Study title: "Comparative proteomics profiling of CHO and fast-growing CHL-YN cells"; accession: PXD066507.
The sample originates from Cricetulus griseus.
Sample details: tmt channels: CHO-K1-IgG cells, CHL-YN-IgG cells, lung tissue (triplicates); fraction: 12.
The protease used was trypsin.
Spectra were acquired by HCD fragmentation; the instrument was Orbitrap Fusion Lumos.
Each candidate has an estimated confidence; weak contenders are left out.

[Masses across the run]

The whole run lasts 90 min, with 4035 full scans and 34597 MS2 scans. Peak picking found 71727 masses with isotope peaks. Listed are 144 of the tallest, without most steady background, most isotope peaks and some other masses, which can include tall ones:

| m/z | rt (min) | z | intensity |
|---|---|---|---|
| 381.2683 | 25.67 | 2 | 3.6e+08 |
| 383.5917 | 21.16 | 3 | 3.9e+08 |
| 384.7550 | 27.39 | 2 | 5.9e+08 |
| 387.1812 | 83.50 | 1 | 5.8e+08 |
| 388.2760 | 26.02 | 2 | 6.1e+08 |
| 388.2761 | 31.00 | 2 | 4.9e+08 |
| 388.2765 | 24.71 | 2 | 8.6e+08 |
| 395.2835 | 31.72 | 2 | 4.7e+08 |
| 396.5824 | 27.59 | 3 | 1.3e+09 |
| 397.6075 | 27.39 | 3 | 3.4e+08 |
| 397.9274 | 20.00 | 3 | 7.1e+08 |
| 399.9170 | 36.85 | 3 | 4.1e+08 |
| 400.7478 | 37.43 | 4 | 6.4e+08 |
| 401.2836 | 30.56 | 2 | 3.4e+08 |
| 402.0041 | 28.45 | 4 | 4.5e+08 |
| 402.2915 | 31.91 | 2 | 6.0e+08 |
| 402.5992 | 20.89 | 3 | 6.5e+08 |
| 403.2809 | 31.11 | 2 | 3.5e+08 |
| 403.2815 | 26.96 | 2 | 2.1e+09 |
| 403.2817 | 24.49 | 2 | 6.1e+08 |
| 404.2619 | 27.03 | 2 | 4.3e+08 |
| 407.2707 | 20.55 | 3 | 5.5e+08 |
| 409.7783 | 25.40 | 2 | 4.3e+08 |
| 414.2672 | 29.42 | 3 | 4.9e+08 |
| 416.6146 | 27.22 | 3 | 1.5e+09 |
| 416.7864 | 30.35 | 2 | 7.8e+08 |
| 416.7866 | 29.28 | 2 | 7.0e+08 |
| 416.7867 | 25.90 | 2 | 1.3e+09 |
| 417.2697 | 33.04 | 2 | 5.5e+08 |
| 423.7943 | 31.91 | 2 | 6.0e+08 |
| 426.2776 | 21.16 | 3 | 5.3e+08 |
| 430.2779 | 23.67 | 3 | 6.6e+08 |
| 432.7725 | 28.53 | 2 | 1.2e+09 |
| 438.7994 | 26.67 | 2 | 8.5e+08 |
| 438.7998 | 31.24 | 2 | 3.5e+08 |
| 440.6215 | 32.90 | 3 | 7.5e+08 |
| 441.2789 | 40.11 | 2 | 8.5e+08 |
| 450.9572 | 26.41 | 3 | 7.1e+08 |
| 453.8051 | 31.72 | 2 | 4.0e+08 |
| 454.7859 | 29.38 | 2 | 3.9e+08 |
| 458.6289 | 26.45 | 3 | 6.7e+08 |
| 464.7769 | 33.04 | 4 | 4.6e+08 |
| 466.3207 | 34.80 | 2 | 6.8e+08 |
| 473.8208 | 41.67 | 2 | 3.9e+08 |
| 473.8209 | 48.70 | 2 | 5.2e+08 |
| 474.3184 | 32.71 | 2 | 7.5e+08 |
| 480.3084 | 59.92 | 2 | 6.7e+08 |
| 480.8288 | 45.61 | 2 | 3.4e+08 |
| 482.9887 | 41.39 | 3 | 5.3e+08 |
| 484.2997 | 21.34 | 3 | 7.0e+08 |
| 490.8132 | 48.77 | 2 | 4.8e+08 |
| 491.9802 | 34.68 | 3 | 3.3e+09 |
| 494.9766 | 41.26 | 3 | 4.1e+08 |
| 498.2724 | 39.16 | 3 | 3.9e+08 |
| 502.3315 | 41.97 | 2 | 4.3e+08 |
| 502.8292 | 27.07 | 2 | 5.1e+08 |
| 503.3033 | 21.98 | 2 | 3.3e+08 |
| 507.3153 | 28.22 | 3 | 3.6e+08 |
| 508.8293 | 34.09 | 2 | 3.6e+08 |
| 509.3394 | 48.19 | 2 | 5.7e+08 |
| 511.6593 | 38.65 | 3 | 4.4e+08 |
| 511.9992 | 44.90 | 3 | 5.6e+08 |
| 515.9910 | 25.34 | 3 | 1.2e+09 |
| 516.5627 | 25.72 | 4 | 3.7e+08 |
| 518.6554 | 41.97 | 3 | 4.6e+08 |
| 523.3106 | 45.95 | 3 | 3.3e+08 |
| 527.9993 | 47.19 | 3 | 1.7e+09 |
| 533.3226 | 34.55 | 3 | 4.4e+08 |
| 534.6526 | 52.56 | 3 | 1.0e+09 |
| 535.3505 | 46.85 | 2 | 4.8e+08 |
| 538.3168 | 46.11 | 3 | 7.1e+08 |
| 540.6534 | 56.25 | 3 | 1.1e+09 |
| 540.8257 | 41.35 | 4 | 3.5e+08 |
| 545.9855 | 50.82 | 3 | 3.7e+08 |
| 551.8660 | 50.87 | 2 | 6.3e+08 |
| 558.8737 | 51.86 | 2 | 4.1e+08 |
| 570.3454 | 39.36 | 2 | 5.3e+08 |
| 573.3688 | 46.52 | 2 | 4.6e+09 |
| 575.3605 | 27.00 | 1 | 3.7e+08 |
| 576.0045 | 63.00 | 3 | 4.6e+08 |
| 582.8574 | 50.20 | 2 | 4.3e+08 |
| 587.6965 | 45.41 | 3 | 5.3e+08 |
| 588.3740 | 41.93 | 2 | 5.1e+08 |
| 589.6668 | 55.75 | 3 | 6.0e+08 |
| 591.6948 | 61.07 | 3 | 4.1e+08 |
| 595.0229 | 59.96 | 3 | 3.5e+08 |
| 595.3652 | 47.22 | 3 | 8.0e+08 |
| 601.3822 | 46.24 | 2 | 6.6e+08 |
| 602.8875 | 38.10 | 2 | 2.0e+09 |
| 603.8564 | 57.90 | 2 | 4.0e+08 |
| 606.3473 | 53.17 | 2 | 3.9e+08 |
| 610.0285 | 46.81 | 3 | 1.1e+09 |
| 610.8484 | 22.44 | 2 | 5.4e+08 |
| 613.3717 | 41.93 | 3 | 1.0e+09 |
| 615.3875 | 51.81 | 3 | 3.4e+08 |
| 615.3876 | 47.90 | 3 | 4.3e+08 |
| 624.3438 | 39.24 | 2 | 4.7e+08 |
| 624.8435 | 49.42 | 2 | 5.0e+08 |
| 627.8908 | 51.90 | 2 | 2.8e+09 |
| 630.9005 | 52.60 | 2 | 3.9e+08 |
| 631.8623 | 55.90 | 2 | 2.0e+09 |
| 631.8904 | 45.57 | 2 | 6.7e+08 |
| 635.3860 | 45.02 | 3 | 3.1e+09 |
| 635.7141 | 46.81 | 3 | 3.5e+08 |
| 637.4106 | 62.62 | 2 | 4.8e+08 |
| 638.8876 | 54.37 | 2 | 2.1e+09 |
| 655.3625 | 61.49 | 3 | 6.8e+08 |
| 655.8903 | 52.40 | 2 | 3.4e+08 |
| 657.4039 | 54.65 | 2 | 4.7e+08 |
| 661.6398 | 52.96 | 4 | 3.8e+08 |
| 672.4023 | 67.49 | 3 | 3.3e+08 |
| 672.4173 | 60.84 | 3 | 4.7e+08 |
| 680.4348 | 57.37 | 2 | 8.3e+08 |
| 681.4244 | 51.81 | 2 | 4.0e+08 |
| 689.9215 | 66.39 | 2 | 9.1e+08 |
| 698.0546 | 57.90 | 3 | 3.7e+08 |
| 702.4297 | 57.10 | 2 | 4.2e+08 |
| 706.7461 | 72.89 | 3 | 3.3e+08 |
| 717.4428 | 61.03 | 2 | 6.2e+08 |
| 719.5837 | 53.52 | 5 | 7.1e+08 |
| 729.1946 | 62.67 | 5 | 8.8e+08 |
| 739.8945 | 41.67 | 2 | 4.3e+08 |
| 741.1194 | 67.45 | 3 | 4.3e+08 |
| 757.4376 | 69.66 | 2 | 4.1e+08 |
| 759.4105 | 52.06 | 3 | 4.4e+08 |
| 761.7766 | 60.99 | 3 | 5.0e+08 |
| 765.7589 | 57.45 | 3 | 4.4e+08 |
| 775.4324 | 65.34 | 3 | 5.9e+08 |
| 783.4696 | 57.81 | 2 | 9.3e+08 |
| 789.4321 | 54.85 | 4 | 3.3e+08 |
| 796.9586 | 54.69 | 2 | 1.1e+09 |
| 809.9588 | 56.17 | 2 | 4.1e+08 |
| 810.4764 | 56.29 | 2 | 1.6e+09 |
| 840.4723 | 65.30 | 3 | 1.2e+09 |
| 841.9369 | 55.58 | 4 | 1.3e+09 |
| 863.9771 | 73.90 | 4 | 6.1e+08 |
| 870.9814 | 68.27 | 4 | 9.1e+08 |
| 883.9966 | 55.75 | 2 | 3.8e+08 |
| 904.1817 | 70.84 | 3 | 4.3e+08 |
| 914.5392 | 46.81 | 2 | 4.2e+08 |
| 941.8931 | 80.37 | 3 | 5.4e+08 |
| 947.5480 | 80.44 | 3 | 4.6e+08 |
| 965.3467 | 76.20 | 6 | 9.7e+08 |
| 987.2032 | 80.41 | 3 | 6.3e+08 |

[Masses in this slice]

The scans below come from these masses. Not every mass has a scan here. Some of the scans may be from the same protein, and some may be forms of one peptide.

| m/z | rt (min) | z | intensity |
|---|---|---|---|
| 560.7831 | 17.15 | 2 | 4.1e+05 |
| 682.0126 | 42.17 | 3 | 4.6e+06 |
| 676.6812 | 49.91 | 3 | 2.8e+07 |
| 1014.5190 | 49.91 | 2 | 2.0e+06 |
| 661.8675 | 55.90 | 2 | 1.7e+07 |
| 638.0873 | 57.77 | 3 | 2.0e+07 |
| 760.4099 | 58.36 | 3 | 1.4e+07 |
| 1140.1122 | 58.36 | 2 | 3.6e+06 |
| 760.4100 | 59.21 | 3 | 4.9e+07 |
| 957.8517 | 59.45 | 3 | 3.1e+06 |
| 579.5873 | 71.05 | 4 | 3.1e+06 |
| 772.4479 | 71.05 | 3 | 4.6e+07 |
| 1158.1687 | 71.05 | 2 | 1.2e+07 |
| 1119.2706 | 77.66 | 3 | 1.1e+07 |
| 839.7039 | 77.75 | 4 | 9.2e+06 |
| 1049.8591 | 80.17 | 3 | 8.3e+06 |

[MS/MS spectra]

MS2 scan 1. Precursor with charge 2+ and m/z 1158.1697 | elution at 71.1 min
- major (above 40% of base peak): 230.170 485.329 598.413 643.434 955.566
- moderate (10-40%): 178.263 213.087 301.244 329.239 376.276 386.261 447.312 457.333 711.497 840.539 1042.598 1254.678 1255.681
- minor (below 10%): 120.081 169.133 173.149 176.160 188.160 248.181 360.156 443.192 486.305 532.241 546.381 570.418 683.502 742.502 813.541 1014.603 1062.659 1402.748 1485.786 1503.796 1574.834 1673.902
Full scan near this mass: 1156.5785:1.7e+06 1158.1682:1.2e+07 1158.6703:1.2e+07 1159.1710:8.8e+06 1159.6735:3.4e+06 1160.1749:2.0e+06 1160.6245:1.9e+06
Likeliest peptide: [+229.1629]-VGVLLEDSPDFTAVPVAK[+229.1629] - 99%
Labelled peaks: 376.276 [y1], 447.312 [y2], 546.381 [y3], 643.434 [y4], 742.502 [y5], 813.541 [y6], 329.239 [b1], 386.261 [b2], 485.329 [b3], 598.413 [b4], 711.497 [b5], 840.539 [b6], 955.566 [b7], 1042.598 [b8], 1254.678 [b10], 301.244 [a1], 457.333 [a3], 570.418 [a4], 683.502 [a5], 1014.603 [a8], 213.087 [internal PD], 360.156 [internal PDF], 532.241 [internal PDFTA], 120.081 [immonium F], 230.170 [cleaved tag], 1255.681 [b10 iso1]

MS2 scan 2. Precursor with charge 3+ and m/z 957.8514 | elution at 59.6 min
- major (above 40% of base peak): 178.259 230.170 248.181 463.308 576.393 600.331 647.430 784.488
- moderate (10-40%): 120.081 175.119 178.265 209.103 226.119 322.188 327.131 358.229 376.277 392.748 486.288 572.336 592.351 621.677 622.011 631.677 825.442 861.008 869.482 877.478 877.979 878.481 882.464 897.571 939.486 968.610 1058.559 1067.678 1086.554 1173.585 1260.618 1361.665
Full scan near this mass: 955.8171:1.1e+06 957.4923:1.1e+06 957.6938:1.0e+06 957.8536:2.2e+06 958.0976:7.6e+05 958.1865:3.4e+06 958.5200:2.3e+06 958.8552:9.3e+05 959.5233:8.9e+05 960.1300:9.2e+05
Likeliest peptide: [+229.1629]-QQNPQGGFSSTQDTVVALHALSK[+229.1629] - 99%
Labelled peaks: 376.277 [y1], 463.308 [y2], 576.393 [y3], 647.430 [y4], 784.488 [y5], 392.748 [y5++], 897.571 [y6], 968.610 [y7], 1067.678 [y8], 358.229 [b1], 486.288 [b2], 600.331 [b3], 825.442 [b5], 882.464 [b6], 939.486 [b7], 1086.554 [b8], 1173.585 [b9], 1260.618 [b10], 1361.665 [b11], 572.336 [a3], 1058.559 [a8], 209.103 [internal HA], 226.119 [internal PQ], 322.188 [internal ALH], 120.081 [immonium F], 230.170 [cleaved tag]

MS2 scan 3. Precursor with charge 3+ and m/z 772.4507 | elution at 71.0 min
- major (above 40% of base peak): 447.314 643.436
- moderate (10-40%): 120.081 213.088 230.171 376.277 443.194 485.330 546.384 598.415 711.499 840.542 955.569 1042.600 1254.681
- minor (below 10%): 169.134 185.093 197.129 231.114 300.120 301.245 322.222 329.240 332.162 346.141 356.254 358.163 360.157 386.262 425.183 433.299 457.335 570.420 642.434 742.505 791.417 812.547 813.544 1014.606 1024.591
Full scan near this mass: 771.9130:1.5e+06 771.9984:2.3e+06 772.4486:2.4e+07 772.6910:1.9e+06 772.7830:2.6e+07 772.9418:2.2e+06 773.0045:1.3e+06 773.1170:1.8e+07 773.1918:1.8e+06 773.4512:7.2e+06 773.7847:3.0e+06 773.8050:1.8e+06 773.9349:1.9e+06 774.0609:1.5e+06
Same neutral mass as scan 1, at another charge and at about the same time. Shared peaks include scan 1's b8, b10, y1, y2, y3, y4, y5 and y6.
Likeliest peptide: [+229.1629]-VGVLLEDSPDFTAVPVAK[+229.1629] - 99%
Labelled peaks: 376.277 [y1], 447.314 [y2], 546.384 [y3], 643.436 [y4], 322.222 [y4++], 742.505 [y5], 813.544 [y6], 329.240 [b1], 386.262 [b2], 485.330 [b3], 598.415 [b4], 711.499 [b5], 840.542 [b6], 955.569 [b7], 1042.600 [b8], 1254.681 [b10], 1024.591 [b8-H2O], 301.245 [a1], 457.335 [a3], 570.420 [a4], 812.547 [a6], 1014.606 [a8], 169.134 [internal VP-CO], 185.093 [internal SP], 197.129 [internal VP], 213.088 [internal PD], 300.120 [internal DSP], 358.163 [internal LED], 360.157 [internal PDF], 120.081 [immonium F], 230.171 [cleaved tag]

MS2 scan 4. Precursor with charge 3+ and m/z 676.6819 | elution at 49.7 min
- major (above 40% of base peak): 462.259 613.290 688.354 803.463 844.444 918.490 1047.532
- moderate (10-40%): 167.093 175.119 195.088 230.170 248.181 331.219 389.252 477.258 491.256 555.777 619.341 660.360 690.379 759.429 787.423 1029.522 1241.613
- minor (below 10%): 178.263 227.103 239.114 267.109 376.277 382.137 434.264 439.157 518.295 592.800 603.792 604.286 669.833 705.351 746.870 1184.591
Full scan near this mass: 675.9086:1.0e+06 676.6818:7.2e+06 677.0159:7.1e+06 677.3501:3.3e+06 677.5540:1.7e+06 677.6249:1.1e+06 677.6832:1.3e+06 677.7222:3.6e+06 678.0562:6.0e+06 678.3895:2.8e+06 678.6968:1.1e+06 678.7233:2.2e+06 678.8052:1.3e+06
Likeliest peptide: [+229.1629]-TMPEVGHEDLATETIR - 99%
Labelled peaks: 175.119 [y1], 389.252 [y3], 518.295 [y4], 619.341 [y5], 690.379 [y6], 803.463 [y7], 918.490 [y8], 1047.532 [y9], 1184.591 [y10], 592.800 [y10++], 1241.613 [y11], 331.219 [b1], 462.259 [b2], 688.354 [b4], 787.423 [b5], 844.444 [b6], 491.256 [b7++], 555.777 [b8++], 613.290 [b9++], 669.833 [b10++], 705.351 [b11++], 1029.522 [y9-H2O], 604.286 [b9-H2O++], 746.870 [b12-H2O++], 434.264 [a2], 660.360 [a4], 759.429 [a5], 167.093 [internal GH-CO], 195.088 [internal GH], 227.103 [internal PE], 239.114 [internal HE-CO], 267.109 [internal HE], 382.137 [internal HED], 439.157 [internal GHED], 230.170 [cleaved tag]

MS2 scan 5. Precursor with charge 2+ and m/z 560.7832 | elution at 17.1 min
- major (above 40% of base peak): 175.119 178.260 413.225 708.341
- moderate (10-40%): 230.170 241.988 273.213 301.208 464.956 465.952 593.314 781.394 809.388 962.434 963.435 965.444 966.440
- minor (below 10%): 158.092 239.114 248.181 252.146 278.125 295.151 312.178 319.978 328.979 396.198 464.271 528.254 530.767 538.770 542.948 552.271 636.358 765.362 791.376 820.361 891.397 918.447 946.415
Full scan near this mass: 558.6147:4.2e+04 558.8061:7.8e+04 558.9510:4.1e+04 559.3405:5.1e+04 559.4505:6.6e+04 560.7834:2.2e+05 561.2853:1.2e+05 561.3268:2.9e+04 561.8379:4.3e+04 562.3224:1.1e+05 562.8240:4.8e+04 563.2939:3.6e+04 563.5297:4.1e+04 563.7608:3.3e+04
Likeliest peptide: [+229.1629]-AYEDTHR - 99%
Labelled peaks: 175.119 [y1], 312.178 [y2], 413.225 [y3], 528.254 [y4], 820.361 [y6], 301.208 [b1], 464.271 [b2], 593.314 [b3], 708.341 [b4], 809.388 [b5], 158.092 [y1-NH3], 295.151 [y2-NH3], 396.198 [y3-NH3], 791.376 [b5-H2O], 273.213 [a1], 781.394 [a5], 552.271 [precursor-NH3++], 239.114 [internal TH], 230.170 [cleaved tag]

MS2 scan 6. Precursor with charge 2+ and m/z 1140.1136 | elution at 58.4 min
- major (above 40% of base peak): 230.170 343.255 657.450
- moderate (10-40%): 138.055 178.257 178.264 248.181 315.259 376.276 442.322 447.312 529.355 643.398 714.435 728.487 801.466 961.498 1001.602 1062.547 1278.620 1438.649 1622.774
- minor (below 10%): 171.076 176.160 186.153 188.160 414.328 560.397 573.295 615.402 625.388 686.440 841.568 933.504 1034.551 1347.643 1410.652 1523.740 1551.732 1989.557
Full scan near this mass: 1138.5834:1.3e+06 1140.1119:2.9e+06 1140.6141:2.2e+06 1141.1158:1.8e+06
Likeliest peptide: [+229.1629]-IVSNASC[+57.0215]TTDC[+57.0215]LAPLAK[+229.1629] - 99%
Labelled peaks: 376.276 [y1], 447.312 [y2], 560.397 [y3], 657.450 [y4], 728.487 [y5], 841.568 [y6], 1001.602 [y7], 343.255 [b1], 442.322 [b2], 529.355 [b3], 643.398 [b4], 714.435 [b5], 801.466 [b6], 961.498 [b7], 1062.547 [b8], 1278.620 [b10], 1438.649 [b11], 1551.732 [b12], 1622.774 [b13], 625.388 [b4-H2O], 315.259 [a1], 414.328 [a2], 615.402 [a4], 686.440 [a5], 933.504 [a7], 1034.551 [a8], 1410.652 [a11], 1523.740 [a12], 230.170 [cleaved tag]

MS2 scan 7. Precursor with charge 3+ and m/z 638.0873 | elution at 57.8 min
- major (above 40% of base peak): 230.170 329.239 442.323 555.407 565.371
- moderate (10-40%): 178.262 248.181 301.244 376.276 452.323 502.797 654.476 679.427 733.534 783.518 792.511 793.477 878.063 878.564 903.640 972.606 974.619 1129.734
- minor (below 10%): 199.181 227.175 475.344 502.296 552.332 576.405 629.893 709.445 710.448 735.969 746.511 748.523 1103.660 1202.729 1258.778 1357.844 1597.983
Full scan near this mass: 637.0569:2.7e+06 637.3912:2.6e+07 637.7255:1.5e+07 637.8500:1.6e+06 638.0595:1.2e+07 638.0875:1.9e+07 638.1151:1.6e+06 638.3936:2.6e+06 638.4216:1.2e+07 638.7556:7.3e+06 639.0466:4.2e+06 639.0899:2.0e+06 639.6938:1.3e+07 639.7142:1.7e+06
Likeliest peptide: [+229.1629]-VLIVEPEGIK[+229.1629]K[+229.1629] - 99%
Labelled peaks: 376.276 [y1], 733.534 [y2], 903.640 [y4], 452.323 [y4++], 1129.734 [y6], 565.371 [y6++], 1258.778 [y7], 629.893 [y7++], 1357.844 [y8], 679.427 [y8++], 735.969 [y9++], 792.511 [y10++], 329.239 [b1], 442.323 [b2], 555.407 [b3], 654.476 [b4], 783.518 [b5], 301.244 [a1], 199.181 [internal LI-CO], 227.175 [internal LI], 230.170 [cleaved tag]

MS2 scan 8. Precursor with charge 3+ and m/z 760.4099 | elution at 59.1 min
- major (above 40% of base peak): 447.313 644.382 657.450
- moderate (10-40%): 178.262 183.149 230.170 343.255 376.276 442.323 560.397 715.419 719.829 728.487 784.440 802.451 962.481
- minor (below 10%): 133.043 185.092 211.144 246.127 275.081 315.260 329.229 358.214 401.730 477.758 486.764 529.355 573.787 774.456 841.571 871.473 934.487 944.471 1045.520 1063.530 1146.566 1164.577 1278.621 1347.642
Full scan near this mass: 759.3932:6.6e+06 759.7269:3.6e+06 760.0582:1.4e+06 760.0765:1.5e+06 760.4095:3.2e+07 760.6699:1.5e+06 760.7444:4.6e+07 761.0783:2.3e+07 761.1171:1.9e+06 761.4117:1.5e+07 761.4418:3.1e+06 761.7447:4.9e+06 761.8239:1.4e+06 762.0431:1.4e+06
The same neutral mass as scan 6, at another charge. Shared peaks include that scan's b3, b10, y1, y2, y3, y4, y5 and y6.
Likeliest peptide: [+229.1629]-IVSNASC[+57.0215]TTDC[+57.0215]LAPLAK[+229.1629] - 99%
Labelled peaks: 376.276 [y1], 447.313 [y2], 560.397 [y3], 657.450 [y4], 329.229 [y4++], 728.487 [y5], 841.571 [y6], 343.255 [b1], 442.323 [b2], 529.355 [b3], 1278.621 [b10], 784.440 [b6-NH3], 944.471 [b7-NH3], 1045.520 [b8-NH3], 1146.566 [b9-NH3], 315.260 [a1], 183.149 [internal PL-CO], 211.144 [internal PL], 133.043 [immonium C(cam)], 230.170 [cleaved tag]

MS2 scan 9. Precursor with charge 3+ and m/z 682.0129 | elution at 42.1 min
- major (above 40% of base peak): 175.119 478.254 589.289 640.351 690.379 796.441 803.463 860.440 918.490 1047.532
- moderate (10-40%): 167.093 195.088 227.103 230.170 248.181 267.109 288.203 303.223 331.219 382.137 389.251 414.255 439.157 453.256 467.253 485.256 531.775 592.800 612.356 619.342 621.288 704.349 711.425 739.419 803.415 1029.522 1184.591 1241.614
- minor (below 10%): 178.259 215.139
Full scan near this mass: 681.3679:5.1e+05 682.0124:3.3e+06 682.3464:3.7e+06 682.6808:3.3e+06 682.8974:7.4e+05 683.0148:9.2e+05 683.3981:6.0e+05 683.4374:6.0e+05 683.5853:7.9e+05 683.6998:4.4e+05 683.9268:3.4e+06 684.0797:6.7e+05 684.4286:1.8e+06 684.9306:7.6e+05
Relative to scan 4, this peptide measures about 15.99 Da heavier. Recurring here: that scan's y5, y6, y7, y8, y9, y10, y10++ and y11. Moved by the same mass, divided by the ion's charge: that scan's b2 to 478.254, b4 to 704.349, b5 to 803.415, b6 to 860.440, b9++ to 621.288.
Likeliest peptide: [+229.1629]-TM[+15.9949]PEVGHEDLATETIR - 99%
Labelled peaks: 175.119 [y1], 288.203 [y2], 389.251 [y3], 619.342 [y5], 690.379 [y6], 803.463 [y7], 918.490 [y8], 1047.532 [y9], 1184.591 [y10], 592.800 [y10++], 1241.614 [y11], 331.219 [b1], 478.254 [b2], 704.349 [b4], 803.415 [b5], 860.440 [b6], 621.288 [b9++], 1029.522 [y9-H2O], 414.255 [b2-CH4SO], 640.351 [b4-CH4SO], 739.419 [b5-CH4SO], 796.441 [b6-CH4SO], 303.223 [a1], 167.093 [internal GH-CO], 195.088 [internal GH], 215.139 [internal TI], 227.103 [internal PE], 267.109 [internal HE], 382.137 [internal HED], 439.157 [internal GHED], 230.170 [cleaved tag]

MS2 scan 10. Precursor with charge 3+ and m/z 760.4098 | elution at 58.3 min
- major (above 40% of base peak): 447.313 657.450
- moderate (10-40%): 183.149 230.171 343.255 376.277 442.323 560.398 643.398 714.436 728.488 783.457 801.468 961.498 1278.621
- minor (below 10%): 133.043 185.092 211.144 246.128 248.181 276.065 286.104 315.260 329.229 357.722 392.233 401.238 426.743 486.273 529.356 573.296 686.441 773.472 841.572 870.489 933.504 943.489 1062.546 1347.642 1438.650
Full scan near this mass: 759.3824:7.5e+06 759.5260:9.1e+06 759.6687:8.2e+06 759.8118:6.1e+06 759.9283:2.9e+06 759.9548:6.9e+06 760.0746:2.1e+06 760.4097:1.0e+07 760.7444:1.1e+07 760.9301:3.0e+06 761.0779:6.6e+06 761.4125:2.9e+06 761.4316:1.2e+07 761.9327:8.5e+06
The same precursor as scan 8. Shared peaks include scan 8's b10, y1, y2, y3, y4, y4++, y5 and y6.
Likeliest peptide: [+229.1629]-IVSNASC[+57.0215]TTDC[+57.0215]LAPLAK[+229.1629] - 99%
Labelled peaks: 376.277 [y1], 447.313 [y2], 560.398 [y3], 657.450 [y4], 329.229 [y4++], 728.488 [y5], 841.572 [y6], 343.255 [b1], 442.323 [b2], 529.356 [b3], 643.398 [b4], 714.436 [b5], 801.468 [b6], 961.498 [b7], 1062.546 [b8], 1278.621 [b10], 1438.650 [b11], 783.457 [b6-H2O], 943.489 [b7-H2O], 315.260 [a1], 686.441 [a5], 773.472 [a6], 933.504 [a7], 183.149 [internal PL-CO], 211.144 [internal PL], 276.065 [internal DC[+57.0215]], 133.043 [immonium C(cam)], 230.171 [cleaved tag]

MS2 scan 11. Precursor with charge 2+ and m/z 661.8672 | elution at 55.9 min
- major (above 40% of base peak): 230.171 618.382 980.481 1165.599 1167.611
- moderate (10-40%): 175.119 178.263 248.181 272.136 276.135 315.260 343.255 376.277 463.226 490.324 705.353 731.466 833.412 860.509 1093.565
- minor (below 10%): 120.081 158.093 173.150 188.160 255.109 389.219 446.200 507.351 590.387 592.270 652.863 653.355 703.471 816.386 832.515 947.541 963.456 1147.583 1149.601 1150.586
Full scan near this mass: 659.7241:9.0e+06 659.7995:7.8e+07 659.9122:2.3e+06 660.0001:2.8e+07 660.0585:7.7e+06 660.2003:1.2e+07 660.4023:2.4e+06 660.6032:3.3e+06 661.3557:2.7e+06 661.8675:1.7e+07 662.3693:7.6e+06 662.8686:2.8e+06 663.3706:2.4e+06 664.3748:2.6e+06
Likeliest peptide: [+229.1629]-IFQIESSNR - 99%
Labelled peaks: 175.119 [y1], 463.226 [y4], 592.270 [y5], 705.353 [y6], 833.412 [y7], 980.481 [y8], 343.255 [b1], 490.324 [b2], 618.382 [b3], 731.466 [b4], 860.509 [b5], 947.541 [b6], 158.093 [y1-NH3], 272.136 [y2-NH3], 446.200 [y4-NH3], 816.386 [y7-NH3], 963.456 [y8-NH3], 315.260 [a1], 590.387 [a3], 703.471 [a4], 832.515 [a5], 652.863 [precursor-H2O++], 653.355 [precursor-NH3++], 276.135 [internal FQ], 389.219 [internal FQI], 120.081 [immonium F], 230.171 [cleaved tag]

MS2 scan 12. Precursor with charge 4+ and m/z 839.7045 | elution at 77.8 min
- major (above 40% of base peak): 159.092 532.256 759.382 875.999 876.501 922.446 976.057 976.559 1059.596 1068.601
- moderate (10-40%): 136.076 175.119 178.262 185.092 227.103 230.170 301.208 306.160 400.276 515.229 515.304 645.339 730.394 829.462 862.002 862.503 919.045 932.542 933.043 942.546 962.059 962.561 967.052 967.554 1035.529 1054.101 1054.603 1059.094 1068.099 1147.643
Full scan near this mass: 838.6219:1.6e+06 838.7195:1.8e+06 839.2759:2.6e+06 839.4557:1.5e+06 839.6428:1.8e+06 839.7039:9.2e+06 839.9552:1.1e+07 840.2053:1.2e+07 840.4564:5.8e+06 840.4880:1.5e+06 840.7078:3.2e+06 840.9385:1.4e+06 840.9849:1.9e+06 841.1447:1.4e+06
Likeliest peptide: [+229.1629]-AVDQSVLLLRPEAELSPSWIYNLPEMR - 99%
Labelled peaks: 175.119 [y1], 306.160 [y2], 532.256 [y4], 645.339 [y5], 759.382 [y6], 922.446 [y7], 1035.529 [y8], 301.208 [b1], 400.276 [b2], 515.304 [b3], 730.394 [b5], 829.462 [b6], 942.546 [b7], 875.999 [b14++], 932.542 [b15++], 976.057 [b16++], 1068.099 [b18++], 515.229 [y4-NH3], 967.052 [b16-H2O++], 1059.094 [b18-H2O++], 1059.596 [b18-NH3++], 185.092 [internal SP], 227.103 [internal PE], 136.076 [immonium Y], 159.092 [immonium W], 230.170 [cleaved tag], 876.501 [b14++ iso1], 933.043 [b15++ iso1], 967.554 [b16-H2O++ iso1], 976.559 [b16++ iso1], 1068.601 [b18++ iso1]

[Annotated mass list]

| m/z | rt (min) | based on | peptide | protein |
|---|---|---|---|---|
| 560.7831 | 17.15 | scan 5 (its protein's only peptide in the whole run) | [+229.1629]-AYEDTHR | Rhomboid-related protein 4 (A0A9J7GQ65) (rests on one peptide) |
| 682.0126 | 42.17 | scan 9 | [+229.1629]-TM[+15.9949]PEVGHEDLATETIR | Murinoglobulin-1-like isoform X2 (A0A9J7H7Y7) |
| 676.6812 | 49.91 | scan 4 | [+229.1629]-TMPEVGHEDLATETIR | Murinoglobulin-1-like isoform X2 (A0A9J7H7Y7) |
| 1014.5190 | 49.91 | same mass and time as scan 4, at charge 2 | [+229.1629]-TMPEVGHEDLATETIR | Murinoglobulin-1-like isoform X2 (A0A9J7H7Y7) |
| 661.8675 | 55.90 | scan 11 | [+229.1629]-IFQIESSNR | Murinoglobulin-1-like isoform X2 (A0A9J7H7Y7) |
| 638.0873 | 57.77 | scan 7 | [+229.1629]-VLIVEPEGIK[+229.1629]K[+229.1629] | Murinoglobulin-1-like isoform X2 (A0A9J7H7Y7) |
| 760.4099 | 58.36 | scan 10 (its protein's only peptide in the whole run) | [+229.1629]-IVSNASC[+57.0215]TTDC[+57.0215]LAPLAK[+229.1629] | glyceraldehyde-3-phosphate dehydrogenase (phosphorylating) (G3HZA8) (rests on one peptide) |
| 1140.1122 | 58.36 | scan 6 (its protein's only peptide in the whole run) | [+229.1629]-IVSNASC[+57.0215]TTDC[+57.0215]LAPLAK[+229.1629] | glyceraldehyde-3-phosphate dehydrogenase (phosphorylating) (G3HZA8) (rests on one peptide) |
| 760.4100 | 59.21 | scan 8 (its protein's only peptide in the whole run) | [+229.1629]-IVSNASC[+57.0215]TTDC[+57.0215]LAPLAK[+229.1629] | glyceraldehyde-3-phosphate dehydrogenase (phosphorylating) (G3HZA8) (rests on one peptide) |
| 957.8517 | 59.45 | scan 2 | [+229.1629]-QQNPQGGFSSTQDTVVALHALSK[+229.1629] | Murinoglobulin-1-like isoform X2 (A0A9J7H7Y7) |
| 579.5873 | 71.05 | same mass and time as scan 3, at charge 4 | [+229.1629]-VGVLLEDSPDFTAVPVAK[+229.1629] | Murinoglobulin-1-like isoform X2 (A0A9J7H7Y7) |
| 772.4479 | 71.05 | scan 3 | [+229.1629]-VGVLLEDSPDFTAVPVAK[+229.1629] | Murinoglobulin-1-like isoform X2 (A0A9J7H7Y7) |
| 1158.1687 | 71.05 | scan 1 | [+229.1629]-VGVLLEDSPDFTAVPVAK[+229.1629] | Murinoglobulin-1-like isoform X2 (A0A9J7H7Y7) |
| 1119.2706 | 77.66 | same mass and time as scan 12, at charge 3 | [+229.1629]-AVDQSVLLLRPEAELSPSWIYNLPEMR | Murinoglobulin-1-like isoform X2 (A0A9J7H7Y7) |
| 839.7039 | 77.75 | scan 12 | [+229.1629]-AVDQSVLLLRPEAELSPSWIYNLPEMR | Murinoglobulin-1-like isoform X2 (A0A9J7H7Y7) |
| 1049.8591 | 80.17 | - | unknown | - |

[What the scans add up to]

- Scans 1, 2, 3, 4, 7, 9, 11 and 12: 6 peptides of Murinoglobulin-1-like isoform X2 (LOC100760619, A0A9J7H7Y7). These scans cover residues 597-623, 724-739, 831-848, 909-919, 1248-1270 and 1296-1304 of its 1502 residues.